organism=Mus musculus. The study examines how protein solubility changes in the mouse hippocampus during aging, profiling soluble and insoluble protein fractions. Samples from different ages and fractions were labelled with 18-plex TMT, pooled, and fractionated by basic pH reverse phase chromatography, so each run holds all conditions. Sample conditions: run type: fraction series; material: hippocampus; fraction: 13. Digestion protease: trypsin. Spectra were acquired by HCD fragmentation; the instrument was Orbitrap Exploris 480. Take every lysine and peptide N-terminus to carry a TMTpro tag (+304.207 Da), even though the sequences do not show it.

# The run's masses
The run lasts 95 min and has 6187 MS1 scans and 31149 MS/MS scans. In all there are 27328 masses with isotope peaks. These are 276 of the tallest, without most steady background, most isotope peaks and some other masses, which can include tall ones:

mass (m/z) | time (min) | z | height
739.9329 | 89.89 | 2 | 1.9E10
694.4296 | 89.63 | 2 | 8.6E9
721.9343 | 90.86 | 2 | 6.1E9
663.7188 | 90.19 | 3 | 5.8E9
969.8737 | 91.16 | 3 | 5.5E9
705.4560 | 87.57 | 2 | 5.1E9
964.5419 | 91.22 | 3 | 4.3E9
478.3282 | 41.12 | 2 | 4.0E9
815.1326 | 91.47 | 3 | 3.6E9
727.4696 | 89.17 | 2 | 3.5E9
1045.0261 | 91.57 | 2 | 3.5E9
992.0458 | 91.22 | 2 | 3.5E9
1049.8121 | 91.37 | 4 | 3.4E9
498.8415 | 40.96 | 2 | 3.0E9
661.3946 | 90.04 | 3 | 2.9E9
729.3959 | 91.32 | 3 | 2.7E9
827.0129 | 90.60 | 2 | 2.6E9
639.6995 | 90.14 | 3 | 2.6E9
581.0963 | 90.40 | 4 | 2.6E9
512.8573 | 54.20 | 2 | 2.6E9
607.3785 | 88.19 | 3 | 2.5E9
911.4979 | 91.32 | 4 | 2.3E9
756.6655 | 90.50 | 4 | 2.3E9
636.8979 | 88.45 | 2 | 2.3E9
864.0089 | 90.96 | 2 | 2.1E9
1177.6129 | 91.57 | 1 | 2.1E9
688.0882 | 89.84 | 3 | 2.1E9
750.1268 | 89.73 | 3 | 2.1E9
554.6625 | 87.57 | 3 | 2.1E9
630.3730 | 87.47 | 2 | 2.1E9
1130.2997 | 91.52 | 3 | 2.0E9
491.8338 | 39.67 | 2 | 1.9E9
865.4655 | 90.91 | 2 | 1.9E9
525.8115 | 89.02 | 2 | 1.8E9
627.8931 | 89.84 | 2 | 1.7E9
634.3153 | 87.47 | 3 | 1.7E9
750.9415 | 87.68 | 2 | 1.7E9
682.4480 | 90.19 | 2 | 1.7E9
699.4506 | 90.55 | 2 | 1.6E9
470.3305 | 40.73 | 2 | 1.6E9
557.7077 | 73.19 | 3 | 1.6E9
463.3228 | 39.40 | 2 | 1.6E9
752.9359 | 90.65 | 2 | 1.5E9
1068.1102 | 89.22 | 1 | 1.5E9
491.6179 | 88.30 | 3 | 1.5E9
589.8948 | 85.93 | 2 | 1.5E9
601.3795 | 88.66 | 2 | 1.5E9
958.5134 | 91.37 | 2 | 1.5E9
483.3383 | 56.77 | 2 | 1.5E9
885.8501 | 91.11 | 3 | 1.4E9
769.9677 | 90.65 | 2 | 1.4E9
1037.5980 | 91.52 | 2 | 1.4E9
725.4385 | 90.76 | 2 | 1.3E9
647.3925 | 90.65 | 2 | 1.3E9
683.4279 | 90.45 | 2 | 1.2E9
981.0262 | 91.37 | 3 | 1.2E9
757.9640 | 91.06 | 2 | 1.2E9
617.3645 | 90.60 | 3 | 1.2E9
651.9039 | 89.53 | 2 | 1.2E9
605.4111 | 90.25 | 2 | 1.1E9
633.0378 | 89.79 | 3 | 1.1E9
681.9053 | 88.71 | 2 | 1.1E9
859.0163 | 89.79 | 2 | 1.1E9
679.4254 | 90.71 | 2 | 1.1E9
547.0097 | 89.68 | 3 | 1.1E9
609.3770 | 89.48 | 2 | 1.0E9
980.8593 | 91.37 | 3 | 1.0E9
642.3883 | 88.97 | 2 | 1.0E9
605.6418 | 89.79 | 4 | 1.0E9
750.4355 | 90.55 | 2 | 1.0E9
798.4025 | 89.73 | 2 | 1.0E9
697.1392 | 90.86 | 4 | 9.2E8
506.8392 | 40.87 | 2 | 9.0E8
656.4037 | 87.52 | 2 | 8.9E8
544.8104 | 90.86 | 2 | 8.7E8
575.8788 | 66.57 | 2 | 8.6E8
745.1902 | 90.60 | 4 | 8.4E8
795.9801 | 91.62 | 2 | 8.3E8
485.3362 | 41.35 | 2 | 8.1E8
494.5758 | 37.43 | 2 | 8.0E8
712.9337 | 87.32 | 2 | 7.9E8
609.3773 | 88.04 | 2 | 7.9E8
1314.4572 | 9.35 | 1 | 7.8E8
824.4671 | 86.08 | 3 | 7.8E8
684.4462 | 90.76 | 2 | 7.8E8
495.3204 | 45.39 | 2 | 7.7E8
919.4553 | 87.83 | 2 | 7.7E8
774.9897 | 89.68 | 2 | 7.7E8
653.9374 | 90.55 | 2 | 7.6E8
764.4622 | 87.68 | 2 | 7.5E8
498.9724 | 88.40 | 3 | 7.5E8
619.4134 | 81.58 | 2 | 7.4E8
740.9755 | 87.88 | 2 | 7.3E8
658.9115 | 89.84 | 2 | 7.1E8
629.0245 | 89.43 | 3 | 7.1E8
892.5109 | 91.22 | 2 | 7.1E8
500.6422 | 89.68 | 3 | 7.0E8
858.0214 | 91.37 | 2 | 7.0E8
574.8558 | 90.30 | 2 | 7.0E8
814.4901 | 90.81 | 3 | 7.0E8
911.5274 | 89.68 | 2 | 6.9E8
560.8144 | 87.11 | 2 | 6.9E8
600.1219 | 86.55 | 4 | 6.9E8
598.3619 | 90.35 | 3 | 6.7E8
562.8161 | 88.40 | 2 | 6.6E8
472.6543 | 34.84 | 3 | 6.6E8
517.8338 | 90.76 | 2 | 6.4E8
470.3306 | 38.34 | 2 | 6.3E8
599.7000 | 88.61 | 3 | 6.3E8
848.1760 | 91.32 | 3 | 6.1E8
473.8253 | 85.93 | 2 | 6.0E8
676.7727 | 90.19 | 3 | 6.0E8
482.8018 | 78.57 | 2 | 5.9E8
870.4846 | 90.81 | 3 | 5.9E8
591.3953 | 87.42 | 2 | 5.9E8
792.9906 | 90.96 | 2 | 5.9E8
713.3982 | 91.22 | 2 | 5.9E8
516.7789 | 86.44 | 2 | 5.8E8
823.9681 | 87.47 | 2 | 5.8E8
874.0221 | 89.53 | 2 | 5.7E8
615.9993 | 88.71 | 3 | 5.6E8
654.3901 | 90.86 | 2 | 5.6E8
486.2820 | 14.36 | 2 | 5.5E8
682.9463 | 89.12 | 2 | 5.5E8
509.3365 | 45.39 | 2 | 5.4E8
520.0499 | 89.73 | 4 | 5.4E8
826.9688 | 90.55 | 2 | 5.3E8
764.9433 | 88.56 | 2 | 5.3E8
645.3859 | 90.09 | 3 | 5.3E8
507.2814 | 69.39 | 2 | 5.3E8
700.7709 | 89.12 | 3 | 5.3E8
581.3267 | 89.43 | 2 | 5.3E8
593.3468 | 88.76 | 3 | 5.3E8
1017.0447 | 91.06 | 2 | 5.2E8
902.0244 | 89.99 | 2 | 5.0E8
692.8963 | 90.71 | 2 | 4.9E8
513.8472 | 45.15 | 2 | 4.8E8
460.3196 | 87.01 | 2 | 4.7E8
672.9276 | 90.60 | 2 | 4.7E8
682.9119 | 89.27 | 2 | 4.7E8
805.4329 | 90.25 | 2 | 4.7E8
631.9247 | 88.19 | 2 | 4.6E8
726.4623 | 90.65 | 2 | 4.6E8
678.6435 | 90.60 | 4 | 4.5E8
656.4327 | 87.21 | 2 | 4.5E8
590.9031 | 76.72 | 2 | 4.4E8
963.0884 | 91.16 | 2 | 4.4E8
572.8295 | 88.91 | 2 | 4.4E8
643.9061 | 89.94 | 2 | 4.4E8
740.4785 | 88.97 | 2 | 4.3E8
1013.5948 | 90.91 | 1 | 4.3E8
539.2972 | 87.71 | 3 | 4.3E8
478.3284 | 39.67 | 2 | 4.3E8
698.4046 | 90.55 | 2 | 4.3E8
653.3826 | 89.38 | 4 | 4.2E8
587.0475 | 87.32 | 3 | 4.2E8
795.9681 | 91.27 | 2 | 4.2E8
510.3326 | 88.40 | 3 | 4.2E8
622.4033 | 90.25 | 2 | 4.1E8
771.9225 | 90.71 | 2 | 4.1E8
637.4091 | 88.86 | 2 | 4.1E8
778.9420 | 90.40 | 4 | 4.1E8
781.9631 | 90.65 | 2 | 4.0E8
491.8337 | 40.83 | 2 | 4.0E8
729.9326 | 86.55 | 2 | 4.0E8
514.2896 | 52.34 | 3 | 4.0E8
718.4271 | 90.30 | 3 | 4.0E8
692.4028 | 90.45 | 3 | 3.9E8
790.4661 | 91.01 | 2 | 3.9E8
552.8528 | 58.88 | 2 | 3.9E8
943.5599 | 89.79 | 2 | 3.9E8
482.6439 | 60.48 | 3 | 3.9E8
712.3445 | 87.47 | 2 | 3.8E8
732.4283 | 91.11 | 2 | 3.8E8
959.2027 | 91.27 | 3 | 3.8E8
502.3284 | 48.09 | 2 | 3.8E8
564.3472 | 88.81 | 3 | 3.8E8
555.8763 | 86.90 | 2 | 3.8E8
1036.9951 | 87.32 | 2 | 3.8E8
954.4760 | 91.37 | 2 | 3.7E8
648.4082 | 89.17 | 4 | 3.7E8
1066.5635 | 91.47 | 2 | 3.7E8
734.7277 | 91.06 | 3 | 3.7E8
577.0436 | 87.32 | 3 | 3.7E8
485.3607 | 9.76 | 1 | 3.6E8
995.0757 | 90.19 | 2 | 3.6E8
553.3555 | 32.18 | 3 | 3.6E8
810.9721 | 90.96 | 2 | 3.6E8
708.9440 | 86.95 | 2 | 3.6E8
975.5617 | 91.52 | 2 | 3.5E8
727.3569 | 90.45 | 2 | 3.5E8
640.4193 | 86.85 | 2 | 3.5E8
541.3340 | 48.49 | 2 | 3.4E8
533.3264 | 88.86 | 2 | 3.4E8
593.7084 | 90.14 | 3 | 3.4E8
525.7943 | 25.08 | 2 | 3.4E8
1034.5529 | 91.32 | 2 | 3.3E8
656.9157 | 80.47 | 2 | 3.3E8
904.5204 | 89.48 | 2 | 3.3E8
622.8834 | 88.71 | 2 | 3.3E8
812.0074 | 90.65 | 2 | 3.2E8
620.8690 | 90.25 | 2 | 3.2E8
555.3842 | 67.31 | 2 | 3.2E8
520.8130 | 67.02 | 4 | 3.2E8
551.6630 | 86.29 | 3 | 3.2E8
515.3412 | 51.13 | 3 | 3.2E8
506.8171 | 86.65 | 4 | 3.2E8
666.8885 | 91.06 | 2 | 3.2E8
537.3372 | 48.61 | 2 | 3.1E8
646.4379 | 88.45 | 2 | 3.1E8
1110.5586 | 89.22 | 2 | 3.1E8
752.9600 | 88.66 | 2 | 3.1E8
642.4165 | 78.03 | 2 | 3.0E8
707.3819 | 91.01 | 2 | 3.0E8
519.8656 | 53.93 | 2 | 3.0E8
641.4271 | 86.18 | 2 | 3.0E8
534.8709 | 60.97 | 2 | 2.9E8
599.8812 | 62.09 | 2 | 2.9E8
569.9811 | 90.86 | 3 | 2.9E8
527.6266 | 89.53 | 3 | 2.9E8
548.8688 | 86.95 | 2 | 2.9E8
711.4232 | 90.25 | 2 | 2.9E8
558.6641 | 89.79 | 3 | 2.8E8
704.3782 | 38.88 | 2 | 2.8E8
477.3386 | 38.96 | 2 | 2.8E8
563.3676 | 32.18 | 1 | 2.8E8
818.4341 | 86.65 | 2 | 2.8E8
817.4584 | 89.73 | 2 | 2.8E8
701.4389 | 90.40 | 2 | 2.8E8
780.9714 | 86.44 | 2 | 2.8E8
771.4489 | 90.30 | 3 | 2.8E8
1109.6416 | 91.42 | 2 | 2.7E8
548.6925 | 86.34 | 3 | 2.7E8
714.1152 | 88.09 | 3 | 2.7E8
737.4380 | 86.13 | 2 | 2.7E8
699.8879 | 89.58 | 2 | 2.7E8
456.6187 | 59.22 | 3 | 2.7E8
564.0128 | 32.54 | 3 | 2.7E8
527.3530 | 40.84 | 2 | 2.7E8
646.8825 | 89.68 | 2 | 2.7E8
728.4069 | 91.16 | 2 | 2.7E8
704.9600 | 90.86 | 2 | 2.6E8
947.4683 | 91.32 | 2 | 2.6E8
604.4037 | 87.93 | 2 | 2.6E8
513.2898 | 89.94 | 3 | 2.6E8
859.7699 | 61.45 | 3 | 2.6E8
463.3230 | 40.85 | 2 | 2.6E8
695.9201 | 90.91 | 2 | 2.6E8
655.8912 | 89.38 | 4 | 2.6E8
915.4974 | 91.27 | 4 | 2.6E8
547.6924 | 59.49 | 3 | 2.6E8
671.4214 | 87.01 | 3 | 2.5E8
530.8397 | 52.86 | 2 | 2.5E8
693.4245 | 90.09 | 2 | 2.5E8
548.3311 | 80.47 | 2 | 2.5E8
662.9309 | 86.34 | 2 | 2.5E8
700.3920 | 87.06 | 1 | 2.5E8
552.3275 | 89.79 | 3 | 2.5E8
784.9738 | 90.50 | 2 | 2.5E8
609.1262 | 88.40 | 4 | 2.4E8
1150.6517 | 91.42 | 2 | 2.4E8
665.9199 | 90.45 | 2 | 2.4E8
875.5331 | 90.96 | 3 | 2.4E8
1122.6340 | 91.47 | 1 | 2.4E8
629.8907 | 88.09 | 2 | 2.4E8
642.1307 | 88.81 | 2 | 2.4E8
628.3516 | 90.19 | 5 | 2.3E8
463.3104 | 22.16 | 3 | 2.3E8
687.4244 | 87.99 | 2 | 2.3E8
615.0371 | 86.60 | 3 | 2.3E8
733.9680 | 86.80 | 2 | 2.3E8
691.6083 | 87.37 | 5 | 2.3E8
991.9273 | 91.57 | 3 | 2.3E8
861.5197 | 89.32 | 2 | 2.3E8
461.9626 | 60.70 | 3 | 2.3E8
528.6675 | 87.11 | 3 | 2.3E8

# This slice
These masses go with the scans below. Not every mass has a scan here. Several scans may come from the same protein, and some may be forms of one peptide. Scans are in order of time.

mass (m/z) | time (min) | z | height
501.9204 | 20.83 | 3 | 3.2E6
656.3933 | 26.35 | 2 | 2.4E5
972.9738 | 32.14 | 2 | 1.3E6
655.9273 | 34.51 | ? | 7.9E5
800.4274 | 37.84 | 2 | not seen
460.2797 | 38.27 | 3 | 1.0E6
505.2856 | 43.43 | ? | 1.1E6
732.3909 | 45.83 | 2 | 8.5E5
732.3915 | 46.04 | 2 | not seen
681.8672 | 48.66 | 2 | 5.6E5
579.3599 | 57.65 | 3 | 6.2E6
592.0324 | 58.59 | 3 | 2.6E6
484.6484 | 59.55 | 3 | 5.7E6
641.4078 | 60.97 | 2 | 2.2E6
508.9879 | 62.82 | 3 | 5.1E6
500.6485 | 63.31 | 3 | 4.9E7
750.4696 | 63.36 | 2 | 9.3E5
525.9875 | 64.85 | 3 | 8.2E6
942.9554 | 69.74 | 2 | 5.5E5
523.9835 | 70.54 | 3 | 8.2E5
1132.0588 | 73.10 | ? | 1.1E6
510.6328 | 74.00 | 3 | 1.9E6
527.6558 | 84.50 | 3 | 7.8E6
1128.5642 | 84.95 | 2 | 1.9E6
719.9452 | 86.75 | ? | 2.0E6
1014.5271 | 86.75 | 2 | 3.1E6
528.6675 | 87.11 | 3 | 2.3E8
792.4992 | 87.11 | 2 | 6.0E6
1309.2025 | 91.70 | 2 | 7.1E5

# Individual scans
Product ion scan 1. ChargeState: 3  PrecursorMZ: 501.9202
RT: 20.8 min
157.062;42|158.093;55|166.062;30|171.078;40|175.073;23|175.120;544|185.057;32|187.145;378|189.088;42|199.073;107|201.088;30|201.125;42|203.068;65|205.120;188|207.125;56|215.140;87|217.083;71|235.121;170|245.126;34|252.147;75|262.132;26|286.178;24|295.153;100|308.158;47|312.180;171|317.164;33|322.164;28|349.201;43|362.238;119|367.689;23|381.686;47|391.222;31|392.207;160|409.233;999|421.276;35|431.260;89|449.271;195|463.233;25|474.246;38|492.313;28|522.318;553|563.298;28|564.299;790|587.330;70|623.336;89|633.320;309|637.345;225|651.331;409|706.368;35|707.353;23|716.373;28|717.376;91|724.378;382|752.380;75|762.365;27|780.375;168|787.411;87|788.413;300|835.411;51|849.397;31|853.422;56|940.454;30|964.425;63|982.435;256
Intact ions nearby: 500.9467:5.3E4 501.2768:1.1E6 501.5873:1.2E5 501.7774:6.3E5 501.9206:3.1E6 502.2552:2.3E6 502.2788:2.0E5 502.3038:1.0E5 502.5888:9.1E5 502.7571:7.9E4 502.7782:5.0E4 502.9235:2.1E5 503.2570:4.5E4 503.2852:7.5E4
Possible peptides:
1) GSDSESDLPHR, 99%
Source protein: LIM and calponin homology domains-containing protein 1 (Limch1, Q3UH68)
Identified fragments: 175.120 (y1); 312.180 (y2); 409.233 (y3); 205.120 (y3^2+); 522.318 (y4); 637.345 (y5); 724.378 (y6); 853.422 (y7); 940.454 (y8); 362.238 (b1); 449.271 (b2); 564.299 (b3); 651.331 (b4); 780.375 (b5); 982.435 (b7); 158.093 (y1-NH3); 295.153 (y2-NH3); 391.222 (y3-H2O); 392.207 (y3-NH3); 706.368 (y6-H2O); 707.353 (y6-NH3); 835.411 (y7-H2O); 431.260 (b2-H2O); 633.320 (b4-H2O); 762.365 (b5-H2O); 849.397 (b6-H2O); 964.425 (b7-H2O); 421.276 (a2); 623.336 (a4); 752.380 (precursor^2+); 175.073 (internal SD-CO); 185.057 (internal SD-H2O); 189.088 (internal SE-CO); 199.073 (internal SE-H2O); 203.068 (internal SD); 207.125 (internal PH-CO); 217.083 (internal SE); 235.121 (internal PH); 463.233 (internal DLPH)

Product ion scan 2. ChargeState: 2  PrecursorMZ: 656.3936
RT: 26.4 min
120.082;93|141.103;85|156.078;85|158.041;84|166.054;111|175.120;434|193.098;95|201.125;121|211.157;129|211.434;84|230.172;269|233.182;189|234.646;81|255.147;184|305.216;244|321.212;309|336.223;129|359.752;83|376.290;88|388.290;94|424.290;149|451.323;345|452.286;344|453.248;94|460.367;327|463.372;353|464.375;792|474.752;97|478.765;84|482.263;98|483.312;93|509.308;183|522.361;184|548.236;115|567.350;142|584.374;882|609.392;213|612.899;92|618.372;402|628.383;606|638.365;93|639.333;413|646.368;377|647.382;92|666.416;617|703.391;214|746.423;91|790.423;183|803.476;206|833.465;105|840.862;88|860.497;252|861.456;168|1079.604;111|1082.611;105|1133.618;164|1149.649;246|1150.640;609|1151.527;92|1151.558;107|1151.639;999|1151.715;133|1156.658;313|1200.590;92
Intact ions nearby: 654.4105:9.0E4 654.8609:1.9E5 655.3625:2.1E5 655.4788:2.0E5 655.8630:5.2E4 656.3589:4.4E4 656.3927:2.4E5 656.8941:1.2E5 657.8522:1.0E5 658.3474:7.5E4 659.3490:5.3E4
Possible peptides:
1) FGHGSAK, 99%
Source protein: ATP-binding cassette sub-family F member 2 (Abcf2, Q99LE6)
Identified fragments: 451.323 (y1); 522.361 (y2); 609.392 (y3); 666.416 (y4); 803.476 (y5); 860.497 (y6); 452.286 (b1); 509.308 (b2); 646.368 (b3); 703.391 (b4); 790.423 (b5); 861.456 (b6); 424.290 (a1); 618.372 (a3); 833.465 (a6); 647.382 (precursor-H2O^2+); 120.082 (immonium F); 305.216 (cleaved tag)

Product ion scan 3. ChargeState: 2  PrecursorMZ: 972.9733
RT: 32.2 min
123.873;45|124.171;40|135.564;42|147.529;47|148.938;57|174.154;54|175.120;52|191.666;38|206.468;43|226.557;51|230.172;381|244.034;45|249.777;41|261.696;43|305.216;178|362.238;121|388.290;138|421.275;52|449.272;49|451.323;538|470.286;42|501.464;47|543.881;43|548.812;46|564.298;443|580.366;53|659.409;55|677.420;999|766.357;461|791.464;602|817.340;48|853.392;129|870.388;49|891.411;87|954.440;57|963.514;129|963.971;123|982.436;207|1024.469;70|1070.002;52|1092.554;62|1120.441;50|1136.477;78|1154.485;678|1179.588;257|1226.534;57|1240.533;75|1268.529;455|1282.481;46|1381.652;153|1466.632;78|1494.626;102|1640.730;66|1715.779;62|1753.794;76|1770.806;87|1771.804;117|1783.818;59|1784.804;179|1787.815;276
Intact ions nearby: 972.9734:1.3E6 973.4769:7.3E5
Possible peptides:
1) GSDSDSEGDNPEK, 99%
Source protein: Vacuolar protein sorting-associated protein 4A (Vps4a, Q8VEJ9)
Identified fragments: 451.323 (y1); 580.366 (y2); 677.420 (y3); 791.464 (y4); 963.514 (y6); 1092.554 (y7); 1179.588 (y8); 1381.652 (y10); 362.238 (b1); 449.272 (b2); 564.298 (b3); 766.357 (b5); 853.392 (b6); 982.436 (b7); 1154.485 (b9); 1268.529 (b10); 1494.626 (b12); 659.409 (y3-H2O); 1136.477 (b9-H2O); 421.275 (a2); 954.440 (a7); 1240.533 (a10); 1466.632 (a12); 963.971 (precursor-H2O^2+); 305.216 (cleaved tag)

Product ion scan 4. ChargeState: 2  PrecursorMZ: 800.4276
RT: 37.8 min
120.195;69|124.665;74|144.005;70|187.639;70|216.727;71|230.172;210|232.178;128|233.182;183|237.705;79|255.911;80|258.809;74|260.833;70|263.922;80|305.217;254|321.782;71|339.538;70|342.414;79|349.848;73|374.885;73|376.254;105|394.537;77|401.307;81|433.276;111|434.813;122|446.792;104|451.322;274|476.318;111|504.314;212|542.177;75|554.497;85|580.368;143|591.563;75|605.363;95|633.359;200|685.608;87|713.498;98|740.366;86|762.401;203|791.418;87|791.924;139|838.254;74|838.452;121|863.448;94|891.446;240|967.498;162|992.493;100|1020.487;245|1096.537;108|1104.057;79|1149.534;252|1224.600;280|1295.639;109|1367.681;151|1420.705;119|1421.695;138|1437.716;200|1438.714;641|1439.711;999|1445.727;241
Possible peptides:
1) AGAEEEEEK, 99%
Source protein: Zinc finger CCCH domain-containing protein 18 (Zc3h18, Q0P678)
Identified fragments: 451.322 (y1); 580.368 (y2); 838.452 (y4); 967.498 (y5); 1096.537 (y6); 1224.600 (y8); 376.254 (b1); 433.276 (b2); 504.314 (b3); 633.359 (b4); 762.401 (b5); 891.446 (b6); 1020.487 (b7); 1149.534 (b8); 476.318 (a3); 605.363 (a4); 863.448 (a6); 992.493 (a7); 791.418 (precursor-H2O^2+); 305.217 (cleaved tag); 791.924 (precursor-H2O^2+ M+1)

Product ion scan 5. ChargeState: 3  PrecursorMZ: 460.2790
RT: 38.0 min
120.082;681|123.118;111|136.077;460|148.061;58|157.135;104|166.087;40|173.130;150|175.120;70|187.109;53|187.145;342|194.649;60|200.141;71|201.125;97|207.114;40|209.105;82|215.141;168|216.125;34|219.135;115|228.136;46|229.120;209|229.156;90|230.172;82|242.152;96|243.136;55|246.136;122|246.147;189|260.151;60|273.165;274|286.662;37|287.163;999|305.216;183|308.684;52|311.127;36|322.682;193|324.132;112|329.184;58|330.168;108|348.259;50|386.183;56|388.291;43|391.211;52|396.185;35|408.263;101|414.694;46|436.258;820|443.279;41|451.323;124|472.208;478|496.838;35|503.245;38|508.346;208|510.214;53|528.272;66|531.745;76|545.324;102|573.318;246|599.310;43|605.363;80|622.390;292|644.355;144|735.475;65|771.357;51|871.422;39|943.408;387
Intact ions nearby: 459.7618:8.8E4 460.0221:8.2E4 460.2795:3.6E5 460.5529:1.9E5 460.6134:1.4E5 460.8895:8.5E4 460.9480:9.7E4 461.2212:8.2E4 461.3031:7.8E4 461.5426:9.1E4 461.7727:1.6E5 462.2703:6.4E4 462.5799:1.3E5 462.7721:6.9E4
Possible peptides:
1) MHAINGK, 95%
Source protein: Ceruloplasmin (Cp, Q61147) (or a close relative)
Identified fragments: 451.323 (y1); 508.346 (y2); 622.390 (y3); 735.475 (y4); 436.258 (b1); 573.318 (b2); 287.163 (b2^2+); 644.355 (b3); 322.682 (b3^2+); 605.363 (y3-NH3); 408.263 (a1); 545.324 (a2); 305.216 (cleaved tag)

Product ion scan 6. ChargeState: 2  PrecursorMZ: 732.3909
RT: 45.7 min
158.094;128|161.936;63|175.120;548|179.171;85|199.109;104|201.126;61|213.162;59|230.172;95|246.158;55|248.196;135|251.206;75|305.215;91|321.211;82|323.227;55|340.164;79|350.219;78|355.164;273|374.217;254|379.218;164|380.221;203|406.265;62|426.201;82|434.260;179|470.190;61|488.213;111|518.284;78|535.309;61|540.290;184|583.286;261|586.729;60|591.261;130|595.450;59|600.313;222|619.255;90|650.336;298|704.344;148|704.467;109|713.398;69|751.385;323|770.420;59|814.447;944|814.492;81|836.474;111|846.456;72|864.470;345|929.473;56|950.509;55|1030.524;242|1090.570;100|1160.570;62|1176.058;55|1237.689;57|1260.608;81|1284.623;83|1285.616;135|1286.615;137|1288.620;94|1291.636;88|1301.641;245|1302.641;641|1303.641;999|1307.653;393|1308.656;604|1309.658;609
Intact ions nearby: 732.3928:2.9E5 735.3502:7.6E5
Possible peptides:
1) ETDTLPEQAR, 99%
Source protein: DBF4-type zinc finger-containing protein 2 homolog (Zdbf2, Q5SS00)
Identified fragments: 175.120 (y1); 246.158 (y2); 374.217 (y3); 600.313 (y5); 713.398 (y6); 814.447 (y7); 929.473 (y8); 1030.524 (y9); 434.260 (b1); 535.309 (b2); 650.336 (b3); 751.385 (b4); 864.470 (b5); 1090.570 (b7); 158.094 (y1-NH3); 583.286 (y5-NH3); 846.456 (b5-H2O); 406.265 (a1); 836.474 (a5); 355.164 (internal PEQ); 426.201 (internal PEQA); 305.215 (cleaved tag)

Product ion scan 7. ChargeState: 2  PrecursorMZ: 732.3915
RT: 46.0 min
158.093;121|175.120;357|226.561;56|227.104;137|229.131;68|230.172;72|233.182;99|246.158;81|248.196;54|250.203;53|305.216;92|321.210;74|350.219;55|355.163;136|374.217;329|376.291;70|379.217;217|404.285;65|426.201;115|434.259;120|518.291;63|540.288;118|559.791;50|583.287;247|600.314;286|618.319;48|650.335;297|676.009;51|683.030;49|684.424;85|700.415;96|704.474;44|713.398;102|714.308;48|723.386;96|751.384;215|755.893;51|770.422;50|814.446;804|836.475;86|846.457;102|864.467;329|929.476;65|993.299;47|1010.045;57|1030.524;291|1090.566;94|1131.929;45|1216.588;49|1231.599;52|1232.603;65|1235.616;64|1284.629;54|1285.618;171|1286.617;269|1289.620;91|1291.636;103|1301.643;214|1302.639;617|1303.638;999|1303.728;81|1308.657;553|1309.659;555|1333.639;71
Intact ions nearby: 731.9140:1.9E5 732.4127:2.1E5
The same precursor as scan 6 and at about the same time. Recurring here: scan 6's y1, y2, y3, y5, y6, y7, y8 and y9.
Possible peptides:
1) ETDTLPEQAR, 99%
Source protein: DBF4-type zinc finger-containing protein 2 homolog (Zdbf2, Q5SS00)
Identified fragments: 175.120 (y1); 246.158 (y2); 374.217 (y3); 600.314 (y5); 713.398 (y6); 814.446 (y7); 929.476 (y8); 1030.524 (y9); 434.259 (b1); 650.335 (b3); 751.384 (b4); 864.467 (b5); 1090.566 (b7); 158.093 (y1-NH3); 229.131 (y2-NH3); 583.287 (y5-NH3); 846.457 (b5-H2O); 836.475 (a5); 723.386 (precursor-H2O^2+); 355.163 (internal PEQ); 426.201 (internal PEQA); 305.216 (cleaved tag)

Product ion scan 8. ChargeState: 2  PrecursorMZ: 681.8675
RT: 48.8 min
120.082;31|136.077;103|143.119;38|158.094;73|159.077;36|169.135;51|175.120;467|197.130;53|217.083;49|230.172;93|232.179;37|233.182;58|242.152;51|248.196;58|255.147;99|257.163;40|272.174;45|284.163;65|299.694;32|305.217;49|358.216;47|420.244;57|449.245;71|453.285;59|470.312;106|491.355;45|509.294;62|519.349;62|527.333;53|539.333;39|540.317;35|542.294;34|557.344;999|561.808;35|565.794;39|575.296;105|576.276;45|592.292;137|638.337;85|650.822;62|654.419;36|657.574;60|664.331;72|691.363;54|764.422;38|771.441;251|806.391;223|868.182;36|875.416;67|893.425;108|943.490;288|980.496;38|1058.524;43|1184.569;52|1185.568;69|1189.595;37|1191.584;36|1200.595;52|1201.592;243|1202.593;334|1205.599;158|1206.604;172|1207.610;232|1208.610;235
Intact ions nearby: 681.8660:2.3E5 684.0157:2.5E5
Possible peptides:
1) DGDVDSPVVR, 99%
Source protein: Voltage-dependent L-type calcium channel subunit alpha-1D (Cacna1d, Q99246)
Identified fragments: 175.120 (y1); 470.312 (y4); 557.344 (y5); 771.441 (y7); 943.490 (y9); 420.244 (b1); 592.292 (b3); 691.363 (b4); 806.391 (b5); 893.425 (b6); 158.094 (y1-NH3); 257.163 (y2-NH3); 453.285 (y4-NH3); 539.333 (y5-H2O); 540.317 (y5-NH3); 875.416 (b6-H2O); 169.135 (internal PV-CO); 197.130 (internal PV); 284.163 (internal SPV); 305.217 (cleaved tag)

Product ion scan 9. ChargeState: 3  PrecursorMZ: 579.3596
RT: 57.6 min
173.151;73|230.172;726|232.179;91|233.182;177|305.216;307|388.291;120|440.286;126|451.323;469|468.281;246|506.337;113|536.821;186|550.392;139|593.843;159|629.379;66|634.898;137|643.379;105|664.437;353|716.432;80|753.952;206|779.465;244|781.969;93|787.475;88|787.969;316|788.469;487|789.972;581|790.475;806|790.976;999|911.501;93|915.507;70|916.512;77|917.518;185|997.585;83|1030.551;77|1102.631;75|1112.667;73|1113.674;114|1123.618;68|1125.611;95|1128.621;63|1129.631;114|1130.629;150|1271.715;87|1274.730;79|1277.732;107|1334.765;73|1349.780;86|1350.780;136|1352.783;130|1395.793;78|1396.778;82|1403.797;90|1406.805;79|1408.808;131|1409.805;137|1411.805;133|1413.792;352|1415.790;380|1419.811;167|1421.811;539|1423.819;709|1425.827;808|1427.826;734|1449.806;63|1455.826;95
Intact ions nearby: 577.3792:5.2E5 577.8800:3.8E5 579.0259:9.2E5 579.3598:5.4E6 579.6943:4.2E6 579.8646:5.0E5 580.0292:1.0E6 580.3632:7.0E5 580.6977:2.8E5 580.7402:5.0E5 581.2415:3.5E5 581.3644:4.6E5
Possible peptides:
1) YGKDNVK, 95%
Source protein: Glutathione reductase, mitochondrial (Gsr, P47791)
Identified fragments: 451.323 (y1); 550.392 (y2); 664.437 (y3); 779.465 (y4); 634.898 (y6^2+); 468.281 (b1); 536.821 (b4^2+); 593.843 (b5^2+); 643.379 (b6^2+); 440.286 (a1); 305.216 (cleaved tag)

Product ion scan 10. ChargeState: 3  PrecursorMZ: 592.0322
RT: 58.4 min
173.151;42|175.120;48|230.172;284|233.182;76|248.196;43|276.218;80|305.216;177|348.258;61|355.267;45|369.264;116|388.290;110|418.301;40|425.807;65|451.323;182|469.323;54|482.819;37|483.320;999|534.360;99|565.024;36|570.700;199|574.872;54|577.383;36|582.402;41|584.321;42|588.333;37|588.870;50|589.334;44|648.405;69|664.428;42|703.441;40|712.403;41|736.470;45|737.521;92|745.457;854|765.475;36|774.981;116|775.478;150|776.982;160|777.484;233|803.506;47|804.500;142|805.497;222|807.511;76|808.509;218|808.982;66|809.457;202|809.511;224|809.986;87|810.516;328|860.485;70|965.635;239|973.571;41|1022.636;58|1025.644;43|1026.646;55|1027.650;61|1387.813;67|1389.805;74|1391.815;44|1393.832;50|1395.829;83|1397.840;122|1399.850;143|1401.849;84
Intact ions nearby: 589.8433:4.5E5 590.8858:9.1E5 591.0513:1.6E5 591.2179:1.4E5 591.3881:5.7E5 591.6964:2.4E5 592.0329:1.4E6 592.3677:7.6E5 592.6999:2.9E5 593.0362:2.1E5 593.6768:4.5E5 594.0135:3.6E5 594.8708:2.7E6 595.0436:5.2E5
Possible peptides:
1) KIDPNM(+15.99)K, 99%
Source protein: Cytoplasmic dynein 1 light intermediate chain 1 (Dync1li1, Q8R1Q8)
Identified fragments: 451.323 (y1); 712.403 (y3); 809.457 (y4); 737.521 (b1); 369.264 (b1^2+); 425.807 (b2^2+); 965.635 (b3); 483.320 (b3^2+); 588.870 (b5^2+); 534.360 (y2-CH4SO); 648.405 (y3-CH4SO); 745.457 (y4-CH4SO); 860.485 (y5-CH4SO); 973.571 (y6-CH4SO); 570.700 (precursor-CH4SO^3+); 305.216 (cleaved tag)

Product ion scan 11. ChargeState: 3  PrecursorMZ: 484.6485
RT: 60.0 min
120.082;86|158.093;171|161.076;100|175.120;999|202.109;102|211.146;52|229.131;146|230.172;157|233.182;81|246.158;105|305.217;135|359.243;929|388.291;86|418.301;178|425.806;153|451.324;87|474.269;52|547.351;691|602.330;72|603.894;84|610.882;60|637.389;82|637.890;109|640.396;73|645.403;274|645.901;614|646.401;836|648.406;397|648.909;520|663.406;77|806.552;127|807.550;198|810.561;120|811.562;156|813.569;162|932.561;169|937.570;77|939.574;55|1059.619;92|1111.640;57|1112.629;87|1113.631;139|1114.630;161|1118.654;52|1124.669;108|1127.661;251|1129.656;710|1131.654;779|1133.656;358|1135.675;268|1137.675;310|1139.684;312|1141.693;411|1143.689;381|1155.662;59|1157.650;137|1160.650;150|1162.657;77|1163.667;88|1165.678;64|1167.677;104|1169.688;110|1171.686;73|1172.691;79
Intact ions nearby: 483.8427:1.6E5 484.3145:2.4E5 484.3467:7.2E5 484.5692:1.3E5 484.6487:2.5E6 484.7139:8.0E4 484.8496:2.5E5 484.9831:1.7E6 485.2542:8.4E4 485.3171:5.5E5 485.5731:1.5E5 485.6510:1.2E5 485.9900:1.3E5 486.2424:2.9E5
Possible peptides:
1) LKQDIAR, 99%
Source protein: Microtubule-actin cross-linking factor 1, isoforms 1/2/3/4 (Macf1, Q9QXZ0)
Identified fragments: 175.120 (y1); 246.158 (y2); 359.243 (y3); 474.269 (y4); 602.330 (y5); 418.301 (b1); 425.806 (b2^2+); 547.351 (b4^2+); 603.894 (b5^2+); 158.093 (y1-NH3); 229.131 (y2-NH3); 305.217 (cleaved tag)

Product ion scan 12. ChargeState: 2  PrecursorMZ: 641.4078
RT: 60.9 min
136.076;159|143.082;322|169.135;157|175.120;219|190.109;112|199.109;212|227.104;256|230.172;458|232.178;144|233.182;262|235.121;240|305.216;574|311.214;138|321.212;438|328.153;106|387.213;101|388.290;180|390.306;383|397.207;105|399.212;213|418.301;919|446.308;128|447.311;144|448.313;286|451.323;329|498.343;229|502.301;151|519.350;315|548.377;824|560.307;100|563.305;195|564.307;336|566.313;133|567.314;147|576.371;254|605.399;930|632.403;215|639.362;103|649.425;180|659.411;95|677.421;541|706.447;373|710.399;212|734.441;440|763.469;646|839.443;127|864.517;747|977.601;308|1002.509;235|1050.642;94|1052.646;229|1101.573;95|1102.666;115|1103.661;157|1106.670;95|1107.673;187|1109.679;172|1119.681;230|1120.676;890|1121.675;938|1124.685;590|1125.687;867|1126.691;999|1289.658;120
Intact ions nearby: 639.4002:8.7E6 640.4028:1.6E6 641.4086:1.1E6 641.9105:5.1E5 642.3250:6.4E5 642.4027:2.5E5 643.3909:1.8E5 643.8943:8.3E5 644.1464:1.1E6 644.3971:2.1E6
Possible peptides:
1) LTGTGPK, 99%
Source protein: Calmodulin-regulated spectrin-associated protein 1 (Camsap1, A2AHC3)
Identified fragments: 451.323 (y1); 548.377 (y2); 605.399 (y3); 706.447 (y4); 763.469 (y5); 864.517 (y6); 418.301 (b1); 519.350 (b2); 576.371 (b3); 677.421 (b4); 734.441 (b5); 659.411 (b4-H2O); 390.306 (a1); 649.425 (a4); 632.403 (precursor-H2O^2+); 305.216 (cleaved tag)

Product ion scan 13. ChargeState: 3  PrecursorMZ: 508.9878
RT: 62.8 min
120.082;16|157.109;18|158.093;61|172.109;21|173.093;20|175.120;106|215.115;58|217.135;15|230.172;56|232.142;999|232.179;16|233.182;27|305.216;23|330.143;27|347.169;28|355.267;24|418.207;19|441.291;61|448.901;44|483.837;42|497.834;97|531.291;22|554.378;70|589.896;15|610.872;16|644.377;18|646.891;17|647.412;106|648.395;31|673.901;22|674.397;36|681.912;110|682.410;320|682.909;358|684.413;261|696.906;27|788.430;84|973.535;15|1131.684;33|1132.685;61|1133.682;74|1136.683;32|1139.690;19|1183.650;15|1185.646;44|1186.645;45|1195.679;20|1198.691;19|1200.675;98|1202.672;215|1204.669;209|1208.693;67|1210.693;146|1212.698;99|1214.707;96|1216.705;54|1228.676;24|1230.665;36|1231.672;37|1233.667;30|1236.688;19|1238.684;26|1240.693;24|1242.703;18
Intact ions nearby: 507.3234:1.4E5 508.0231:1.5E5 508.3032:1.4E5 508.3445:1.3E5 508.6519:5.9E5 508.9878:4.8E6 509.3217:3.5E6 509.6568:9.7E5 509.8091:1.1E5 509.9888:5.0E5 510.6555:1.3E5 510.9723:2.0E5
Possible peptides:
1) KGSLLADGR, 99%
Source protein: Ceruloplasmin (Cp, Q61147)
Identified fragments: 175.120 (y1); 232.142 (y2); 347.169 (y3); 418.207 (y4); 531.291 (y5); 644.377 (y6); 788.430 (y8); 441.291 (b3^2+); 497.834 (b4^2+); 554.378 (b5^2+); 589.896 (b6^2+); 647.412 (b7^2+); 157.109 (y1-H2O); 158.093 (y1-NH3); 215.115 (y2-NH3); 330.143 (y3-NH3); 305.216 (cleaved tag)

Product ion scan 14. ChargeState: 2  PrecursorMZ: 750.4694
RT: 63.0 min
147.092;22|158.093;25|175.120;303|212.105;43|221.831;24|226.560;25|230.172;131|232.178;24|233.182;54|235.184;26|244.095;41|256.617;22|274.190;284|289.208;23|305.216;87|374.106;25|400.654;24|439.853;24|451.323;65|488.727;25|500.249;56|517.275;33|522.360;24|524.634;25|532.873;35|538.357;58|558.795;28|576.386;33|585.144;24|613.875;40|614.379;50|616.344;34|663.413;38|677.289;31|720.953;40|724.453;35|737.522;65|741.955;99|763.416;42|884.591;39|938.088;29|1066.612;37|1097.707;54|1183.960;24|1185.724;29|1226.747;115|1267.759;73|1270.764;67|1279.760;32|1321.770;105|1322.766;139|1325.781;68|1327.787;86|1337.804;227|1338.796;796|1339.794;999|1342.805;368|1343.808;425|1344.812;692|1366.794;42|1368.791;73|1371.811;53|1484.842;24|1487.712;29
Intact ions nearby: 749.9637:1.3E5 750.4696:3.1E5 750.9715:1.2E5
Possible peptides:
1) KFVNEVR, 98%
Source protein: V-type proton ATPase 116 kDa subunit a 1 (Atp6v0a1, Q9Z1G4) (or a close relative)
Identified fragments: 175.120 (y1); 274.190 (y2); 517.275 (y4); 616.344 (y5); 763.416 (y6); 737.522 (b1); 884.591 (b2); 1097.707 (b4); 1226.747 (b5); 613.875 (b5^2+); 663.413 (b6^2+); 158.093 (y1-NH3); 500.249 (y4-NH3); 741.955 (precursor-NH3^2+); 305.216 (cleaved tag); 614.379 (b5^2+ M+1)

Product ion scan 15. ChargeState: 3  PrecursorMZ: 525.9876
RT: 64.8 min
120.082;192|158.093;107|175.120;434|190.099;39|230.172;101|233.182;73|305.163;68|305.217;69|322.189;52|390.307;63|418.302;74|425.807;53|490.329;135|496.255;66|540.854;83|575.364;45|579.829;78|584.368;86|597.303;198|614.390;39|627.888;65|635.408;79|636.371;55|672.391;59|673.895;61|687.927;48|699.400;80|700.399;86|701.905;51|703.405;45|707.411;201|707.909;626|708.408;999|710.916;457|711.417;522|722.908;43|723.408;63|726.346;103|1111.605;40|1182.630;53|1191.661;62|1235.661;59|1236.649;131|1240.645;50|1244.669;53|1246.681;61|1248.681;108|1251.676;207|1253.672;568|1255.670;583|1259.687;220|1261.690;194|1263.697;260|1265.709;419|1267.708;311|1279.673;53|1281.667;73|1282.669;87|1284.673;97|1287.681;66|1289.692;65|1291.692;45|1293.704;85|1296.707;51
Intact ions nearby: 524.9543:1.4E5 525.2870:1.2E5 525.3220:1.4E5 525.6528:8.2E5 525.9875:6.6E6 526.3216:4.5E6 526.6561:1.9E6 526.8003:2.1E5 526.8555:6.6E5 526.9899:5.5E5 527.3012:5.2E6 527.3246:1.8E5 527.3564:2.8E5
Possible peptides:
1) LKETSSFR, 99%
Source protein: Microtubule-actin cross-linking factor 1, isoforms 1/2/3/4 (Macf1, Q9QXZ0)
Identified fragments: 175.120 (y1); 322.189 (y2); 496.255 (y4); 597.303 (y5); 726.346 (y6); 579.829 (y7^2+); 418.302 (b1); 425.807 (b2^2+); 490.329 (b3^2+); 540.854 (b4^2+); 584.368 (b5^2+); 627.888 (b6^2+); 158.093 (y1-NH3); 305.163 (y2-NH3); 575.364 (b5-H2O^2+); 390.307 (a1); 120.082 (immonium F); 305.217 (cleaved tag)

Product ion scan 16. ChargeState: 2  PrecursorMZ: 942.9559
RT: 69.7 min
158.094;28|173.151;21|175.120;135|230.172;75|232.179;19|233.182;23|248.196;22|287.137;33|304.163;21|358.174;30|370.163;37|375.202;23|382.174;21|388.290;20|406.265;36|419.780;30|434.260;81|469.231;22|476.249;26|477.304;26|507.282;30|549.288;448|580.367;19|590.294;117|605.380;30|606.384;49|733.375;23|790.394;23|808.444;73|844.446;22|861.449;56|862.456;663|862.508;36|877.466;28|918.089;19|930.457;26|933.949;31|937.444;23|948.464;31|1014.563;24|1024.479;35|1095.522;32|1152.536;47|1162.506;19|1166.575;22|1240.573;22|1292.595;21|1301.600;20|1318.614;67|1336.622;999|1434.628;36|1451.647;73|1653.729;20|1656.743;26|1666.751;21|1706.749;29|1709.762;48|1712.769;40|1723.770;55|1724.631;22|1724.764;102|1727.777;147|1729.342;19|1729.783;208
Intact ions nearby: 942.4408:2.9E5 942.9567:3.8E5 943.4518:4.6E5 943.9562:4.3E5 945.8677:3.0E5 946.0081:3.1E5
Possible peptides:
1) EDPSGASFAENTAER, 99%
Source protein: Histone-lysine N-methyltransferase SETD1A (Setd1a, E9PYH6)
Identified fragments: 175.120 (y1); 304.163 (y2); 375.202 (y3); 476.249 (y4); 590.294 (y5); 937.444 (y8); 1024.479 (y9); 1152.536 (y11); 1336.622 (y13); 1451.647 (y14); 434.260 (b1); 549.288 (b2); 733.375 (b4); 790.394 (b5); 948.464 (b7); 1166.575 (b9); 158.094 (y1-NH3); 287.137 (y2-NH3); 358.174 (y3-NH3); 1318.614 (y13-H2O); 1434.628 (y14-NH3); 930.457 (b7-H2O); 406.265 (a1); 933.949 (precursor-H2O^2+)

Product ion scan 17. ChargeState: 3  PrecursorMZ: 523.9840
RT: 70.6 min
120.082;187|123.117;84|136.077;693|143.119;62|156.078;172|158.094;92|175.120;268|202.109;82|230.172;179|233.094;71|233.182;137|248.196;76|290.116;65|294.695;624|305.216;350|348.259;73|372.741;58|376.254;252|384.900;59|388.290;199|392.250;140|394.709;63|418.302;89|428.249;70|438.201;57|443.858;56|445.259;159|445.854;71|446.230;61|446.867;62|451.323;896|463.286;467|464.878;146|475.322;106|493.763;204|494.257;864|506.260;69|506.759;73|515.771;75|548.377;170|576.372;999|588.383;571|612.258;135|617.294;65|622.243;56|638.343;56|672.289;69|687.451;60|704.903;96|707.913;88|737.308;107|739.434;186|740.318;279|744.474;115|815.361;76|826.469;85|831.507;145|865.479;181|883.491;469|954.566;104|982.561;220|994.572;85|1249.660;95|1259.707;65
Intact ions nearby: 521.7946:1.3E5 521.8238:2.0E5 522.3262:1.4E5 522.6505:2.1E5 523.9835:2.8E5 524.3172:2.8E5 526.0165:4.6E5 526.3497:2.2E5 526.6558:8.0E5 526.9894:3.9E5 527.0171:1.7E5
Possible peptides:
1) SALYSGVHK, 99%
Source protein: SAM and SH3 domain-containing protein 1 (Sash1, P59808)
Identified fragments: 451.323 (y1); 588.383 (y2); 294.695 (y2^2+); 687.451 (y3); 744.474 (y4); 372.741 (y4^2+); 831.507 (y5); 994.572 (y6); 392.250 (b1); 463.286 (b2); 576.372 (b3); 739.434 (b4); 826.469 (b5); 883.491 (b6); 982.561 (b7); 865.479 (b6-H2O); 548.377 (a3); 954.566 (a7); 136.077 (immonium Y); 305.216 (cleaved tag)

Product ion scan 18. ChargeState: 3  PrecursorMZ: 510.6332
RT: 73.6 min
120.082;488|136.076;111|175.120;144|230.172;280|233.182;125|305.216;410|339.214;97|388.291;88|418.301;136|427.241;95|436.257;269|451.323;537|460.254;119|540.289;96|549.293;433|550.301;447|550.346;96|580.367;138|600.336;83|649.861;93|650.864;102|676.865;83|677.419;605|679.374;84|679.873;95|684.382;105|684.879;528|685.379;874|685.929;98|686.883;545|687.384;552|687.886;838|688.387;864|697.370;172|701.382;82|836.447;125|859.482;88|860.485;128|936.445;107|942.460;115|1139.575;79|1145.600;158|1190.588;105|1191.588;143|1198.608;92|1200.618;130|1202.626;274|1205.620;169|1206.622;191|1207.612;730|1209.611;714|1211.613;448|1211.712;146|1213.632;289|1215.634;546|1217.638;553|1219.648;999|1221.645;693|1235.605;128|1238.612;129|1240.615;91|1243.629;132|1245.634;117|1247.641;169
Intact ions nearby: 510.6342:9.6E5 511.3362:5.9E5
Possible peptides:
1) MNFRPEK, 98%
Source protein: Prolyl endopeptidase-like (Prepl, Q8C167)
Identified fragments: 451.323 (y1); 580.367 (y2); 677.419 (y3); 339.214 (y3^2+); 436.257 (b1); 550.301 (b2); 697.370 (b3); 427.241 (b4^2+); 540.289 (b6^2+); 836.447 (b4-NH3); 120.082 (immonium F); 305.216 (cleaved tag)

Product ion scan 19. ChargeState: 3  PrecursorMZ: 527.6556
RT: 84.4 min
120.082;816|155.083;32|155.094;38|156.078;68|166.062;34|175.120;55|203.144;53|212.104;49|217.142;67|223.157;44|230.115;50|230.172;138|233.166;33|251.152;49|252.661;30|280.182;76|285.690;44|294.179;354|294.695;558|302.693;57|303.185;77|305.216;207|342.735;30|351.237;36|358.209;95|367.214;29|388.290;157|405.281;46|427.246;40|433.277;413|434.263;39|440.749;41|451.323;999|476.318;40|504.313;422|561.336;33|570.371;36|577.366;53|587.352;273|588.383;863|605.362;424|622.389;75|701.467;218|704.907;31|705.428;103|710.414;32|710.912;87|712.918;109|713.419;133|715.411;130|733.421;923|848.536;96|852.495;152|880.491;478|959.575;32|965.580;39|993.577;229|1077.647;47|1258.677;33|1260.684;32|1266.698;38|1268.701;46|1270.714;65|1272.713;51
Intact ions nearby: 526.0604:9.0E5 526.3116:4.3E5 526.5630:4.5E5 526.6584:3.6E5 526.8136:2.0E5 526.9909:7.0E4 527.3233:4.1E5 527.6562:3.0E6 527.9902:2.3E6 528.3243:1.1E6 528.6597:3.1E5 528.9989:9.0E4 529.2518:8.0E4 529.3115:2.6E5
Possible peptides:
1) QATQFLHK, 99%
Source protein: Nuclear receptor-interacting protein 2 (Nrip2, Q9JHR9)
Identified fragments: 451.323 (y1); 588.383 (y2); 294.695 (y2^2+); 701.467 (y3); 351.237 (y3^2+); 848.536 (y4); 1077.647 (y6); 433.277 (b1); 504.313 (b2); 605.362 (b3); 733.421 (b4); 880.491 (b5); 993.577 (b6); 570.371 (y2-H2O); 959.575 (y5-NH3); 587.352 (b3-H2O); 715.411 (b4-H2O); 405.281 (a1); 476.318 (a2); 577.366 (a3); 705.428 (a4); 852.495 (a5); 965.580 (a6); 212.104 (internal TQ-H2O); 223.157 (internal LH-CO); 230.115 (internal TQ); 251.152 (internal LH); 120.082 (immonium F); 305.216 (cleaved tag)

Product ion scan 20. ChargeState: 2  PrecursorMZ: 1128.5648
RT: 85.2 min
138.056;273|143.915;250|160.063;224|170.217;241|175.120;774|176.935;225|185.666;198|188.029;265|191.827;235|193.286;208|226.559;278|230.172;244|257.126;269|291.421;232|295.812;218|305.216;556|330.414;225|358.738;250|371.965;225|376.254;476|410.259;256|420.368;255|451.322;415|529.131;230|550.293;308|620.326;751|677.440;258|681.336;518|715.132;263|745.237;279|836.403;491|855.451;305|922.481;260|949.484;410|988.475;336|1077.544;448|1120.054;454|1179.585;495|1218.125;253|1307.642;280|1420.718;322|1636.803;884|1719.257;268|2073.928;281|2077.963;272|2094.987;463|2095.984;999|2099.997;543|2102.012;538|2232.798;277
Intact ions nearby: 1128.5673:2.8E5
Possible peptides:
1) AEDSEIQQEQIYQQSR, 99%
Source protein: UPF0449 protein C19orf25 homolog (Q9D7E4)
Identified fragments: 175.120 (y1); 681.336 (y5); 922.481 (y7); 1179.585 (y9); 1307.642 (y10); 1420.718 (y11); 1636.803 (y13); 376.254 (b1); 620.326 (b3); 836.403 (b5); 949.484 (b6); 1077.544 (b7); 1120.054 (precursor-NH3^2+); 305.216 (cleaved tag)

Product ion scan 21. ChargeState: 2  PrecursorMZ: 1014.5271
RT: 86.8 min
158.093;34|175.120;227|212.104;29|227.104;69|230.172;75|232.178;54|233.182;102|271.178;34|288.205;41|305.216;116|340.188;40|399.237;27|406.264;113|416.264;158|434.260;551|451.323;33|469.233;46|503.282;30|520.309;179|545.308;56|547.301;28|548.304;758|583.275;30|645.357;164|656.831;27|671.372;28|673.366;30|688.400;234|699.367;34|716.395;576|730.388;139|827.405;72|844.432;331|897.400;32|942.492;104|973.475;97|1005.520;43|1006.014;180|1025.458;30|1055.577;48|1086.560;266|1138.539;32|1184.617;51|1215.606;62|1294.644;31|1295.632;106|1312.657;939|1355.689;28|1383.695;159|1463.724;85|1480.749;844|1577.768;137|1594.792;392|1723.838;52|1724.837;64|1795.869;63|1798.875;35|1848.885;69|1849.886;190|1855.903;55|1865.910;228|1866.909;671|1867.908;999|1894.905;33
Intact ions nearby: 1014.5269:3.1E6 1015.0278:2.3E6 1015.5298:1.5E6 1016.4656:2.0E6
Possible peptides:
1) ENPAPELENGQEQLR, 99%
Source protein: G protein-regulated inducer of neurite outgrowth 3 (Gprin3, Q8BWS5)
Identified fragments: 175.120 (y1); 288.205 (y2); 416.264 (y3); 545.308 (y4); 673.366 (y5); 730.388 (y6); 844.432 (y7); 973.475 (y8); 1086.560 (y9); 1215.606 (y10); 1312.657 (y11); 656.831 (y11^2+); 1383.695 (y12); 1480.749 (y13); 1594.792 (y14); 434.260 (b1); 548.304 (b2); 645.357 (b3); 716.395 (b4); 942.492 (b6); 1055.577 (b7); 1184.617 (b8); 1355.689 (b10); 158.093 (y1-NH3); 271.178 (y2-NH3); 399.237 (y3-NH3); 827.405 (y7-NH3); 1294.644 (y11-H2O); 1295.632 (y11-NH3); 1463.724 (y13-NH3); 1577.768 (y14-NH3); 699.367 (b4-NH3); 406.264 (a1); 520.309 (a2); 688.400 (a4); 1005.520 (precursor-H2O^2+); 1006.014 (precursor-NH3^2+); 212.104 (internal NP); 227.104 (internal PE); 340.188 (internal PEL); 469.233 (internal PELE); 583.275 (internal PELEN); 305.216 (cleaved tag)

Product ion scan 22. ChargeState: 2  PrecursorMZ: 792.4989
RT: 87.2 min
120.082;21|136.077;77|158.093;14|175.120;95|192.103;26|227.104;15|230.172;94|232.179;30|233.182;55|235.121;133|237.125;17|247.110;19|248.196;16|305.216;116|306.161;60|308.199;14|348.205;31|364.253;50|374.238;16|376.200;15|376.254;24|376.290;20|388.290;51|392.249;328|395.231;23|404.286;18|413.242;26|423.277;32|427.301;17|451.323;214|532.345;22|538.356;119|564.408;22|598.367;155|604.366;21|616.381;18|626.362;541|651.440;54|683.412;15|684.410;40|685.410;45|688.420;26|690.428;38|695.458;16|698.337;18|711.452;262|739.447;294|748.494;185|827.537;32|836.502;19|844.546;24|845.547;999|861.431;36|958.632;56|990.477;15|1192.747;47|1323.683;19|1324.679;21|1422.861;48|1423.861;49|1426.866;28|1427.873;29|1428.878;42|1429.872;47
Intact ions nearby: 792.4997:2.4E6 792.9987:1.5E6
Possible peptides:
1) SPHLPPLSK, 99%
Source protein: OCIA domain-containing protein 2 (Ociad2, Q9D8W7)
Identified fragments: 451.323 (y1); 538.356 (y2); 651.440 (y3); 748.494 (y4); 845.547 (y5); 423.277 (y5^2+); 958.632 (y6); 1192.747 (y8); 392.249 (b1); 626.362 (b3); 739.447 (b4); 836.502 (b5); 827.537 (y5-H2O); 364.253 (a1); 598.367 (a3); 711.452 (a4); 235.121 (internal PH); 308.199 (internal LPP); 348.205 (internal PHL); 395.231 (internal PPLS); 305.216 (cleaved tag)

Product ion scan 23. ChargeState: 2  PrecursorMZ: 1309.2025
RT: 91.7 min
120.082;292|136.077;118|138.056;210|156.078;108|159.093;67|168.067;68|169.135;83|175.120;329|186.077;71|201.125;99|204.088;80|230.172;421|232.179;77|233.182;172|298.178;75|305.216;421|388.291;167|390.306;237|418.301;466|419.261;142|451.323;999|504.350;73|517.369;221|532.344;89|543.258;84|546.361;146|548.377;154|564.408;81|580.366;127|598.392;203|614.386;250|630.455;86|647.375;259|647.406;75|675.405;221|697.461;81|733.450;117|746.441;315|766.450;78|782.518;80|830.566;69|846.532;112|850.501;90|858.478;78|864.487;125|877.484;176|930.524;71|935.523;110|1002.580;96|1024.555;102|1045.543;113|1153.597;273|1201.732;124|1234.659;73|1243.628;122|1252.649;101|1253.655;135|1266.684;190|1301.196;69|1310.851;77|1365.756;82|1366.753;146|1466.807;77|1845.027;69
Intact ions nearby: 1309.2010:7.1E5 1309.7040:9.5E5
Possible peptides:
1) LQEAMFELVTSEASYYK, 99%
Source protein: Ephexin-1 (Ngef, Q8CHT1)
Identified fragments: 451.323 (y1); 614.386 (y2); 864.487 (y4); 935.523 (y5); 1252.649 (y8); 418.301 (b1); 546.361 (b2); 675.405 (b3); 746.441 (b4); 877.484 (b5); 1024.555 (b6); 1153.597 (b7); 1266.684 (b8); 1365.756 (b9); 1466.807 (b10); 390.306 (a1); 647.406 (a3); 201.125 (internal VT); 120.082 (immonium F); 136.077 (immonium Y); 305.216 (cleaved tag); 1253.655 (y8 M+1)

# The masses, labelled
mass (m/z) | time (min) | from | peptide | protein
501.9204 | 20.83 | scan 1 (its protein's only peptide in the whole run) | GSDSESDLPHR | Limch1 (rests on one peptide)
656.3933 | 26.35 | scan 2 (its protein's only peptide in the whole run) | FGHGSAK | Abcf2 (rests on one peptide)
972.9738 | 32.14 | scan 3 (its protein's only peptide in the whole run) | GSDSDSEGDNPEK | Vps4a (rests on one peptide)
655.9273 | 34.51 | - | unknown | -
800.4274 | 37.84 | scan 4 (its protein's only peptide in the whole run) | AGAEEEEEK | Zc3h18 (rests on one peptide)
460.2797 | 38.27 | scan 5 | MHAINGK | Cp (or a close relative)
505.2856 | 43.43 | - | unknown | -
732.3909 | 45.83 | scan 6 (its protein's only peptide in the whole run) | ETDTLPEQAR | Zdbf2 (rests on one peptide)
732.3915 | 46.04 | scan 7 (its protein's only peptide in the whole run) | ETDTLPEQAR | Zdbf2 (rests on one peptide)
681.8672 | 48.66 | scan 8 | DGDVDSPVVR | Cacna1d
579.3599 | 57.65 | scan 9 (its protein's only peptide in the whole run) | YGKDNVK | Gsr (rests on one peptide)
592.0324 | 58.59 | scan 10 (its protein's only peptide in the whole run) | KIDPNM(+15.99)K | Dync1li1 (rests on one peptide)
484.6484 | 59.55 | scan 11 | LKQDIAR | Macf1
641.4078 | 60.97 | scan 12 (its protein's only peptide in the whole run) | LTGTGPK | Camsap1 (rests on one peptide)
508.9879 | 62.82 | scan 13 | KGSLLADGR | Cp
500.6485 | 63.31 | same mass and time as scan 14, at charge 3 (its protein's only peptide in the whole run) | KFVNEVR | Atp6v0a1 (or a close relative) (rests on one peptide)
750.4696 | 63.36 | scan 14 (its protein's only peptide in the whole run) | KFVNEVR | Atp6v0a1 (or a close relative) (rests on one peptide)
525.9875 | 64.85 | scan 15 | LKETSSFR | Macf1
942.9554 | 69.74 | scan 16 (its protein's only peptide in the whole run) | EDPSGASFAENTAER | Setd1a (rests on one peptide)
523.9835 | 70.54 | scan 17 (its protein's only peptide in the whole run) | SALYSGVHK | Sash1 (rests on one peptide)
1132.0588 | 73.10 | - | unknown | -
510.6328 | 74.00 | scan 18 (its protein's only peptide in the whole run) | MNFRPEK | Prepl (rests on one peptide)
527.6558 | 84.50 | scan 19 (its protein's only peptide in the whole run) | QATQFLHK | Nrip2 (rests on one peptide)
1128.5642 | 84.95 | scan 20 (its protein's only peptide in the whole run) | AEDSEIQQEQIYQQSR | UPF0449 protein C19orf25 homolog (Q9D7E4) (rests on one peptide)
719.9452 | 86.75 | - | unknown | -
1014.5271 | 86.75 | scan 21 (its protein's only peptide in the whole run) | ENPAPELENGQEQLR | Gprin3 (rests on one peptide)
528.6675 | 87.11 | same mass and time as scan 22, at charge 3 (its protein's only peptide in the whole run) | SPHLPPLSK | Ociad2 (rests on one peptide)
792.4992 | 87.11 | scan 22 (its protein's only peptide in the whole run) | SPHLPPLSK | Ociad2 (rests on one peptide)
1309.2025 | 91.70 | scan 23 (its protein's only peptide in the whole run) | LQEAMFELVTSEASYYK | Ngef (rests on one peptide)

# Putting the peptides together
- Scans 5 and 13: 2 peptides of Ceruloplasmin (Cp, Q61147). These scans cover residues 557-565 and 953-959 of its 1061 residues. 1 of the peptides could also come from a close relative.
- Scans 11 and 15: 2 peptides of Microtubule-actin cross-linking factor 1, isoforms 1/2/3/4 (Macf1, Q9QXZ0). These scans cover residues 668-675 and 4120-4126 of its 7354 residues.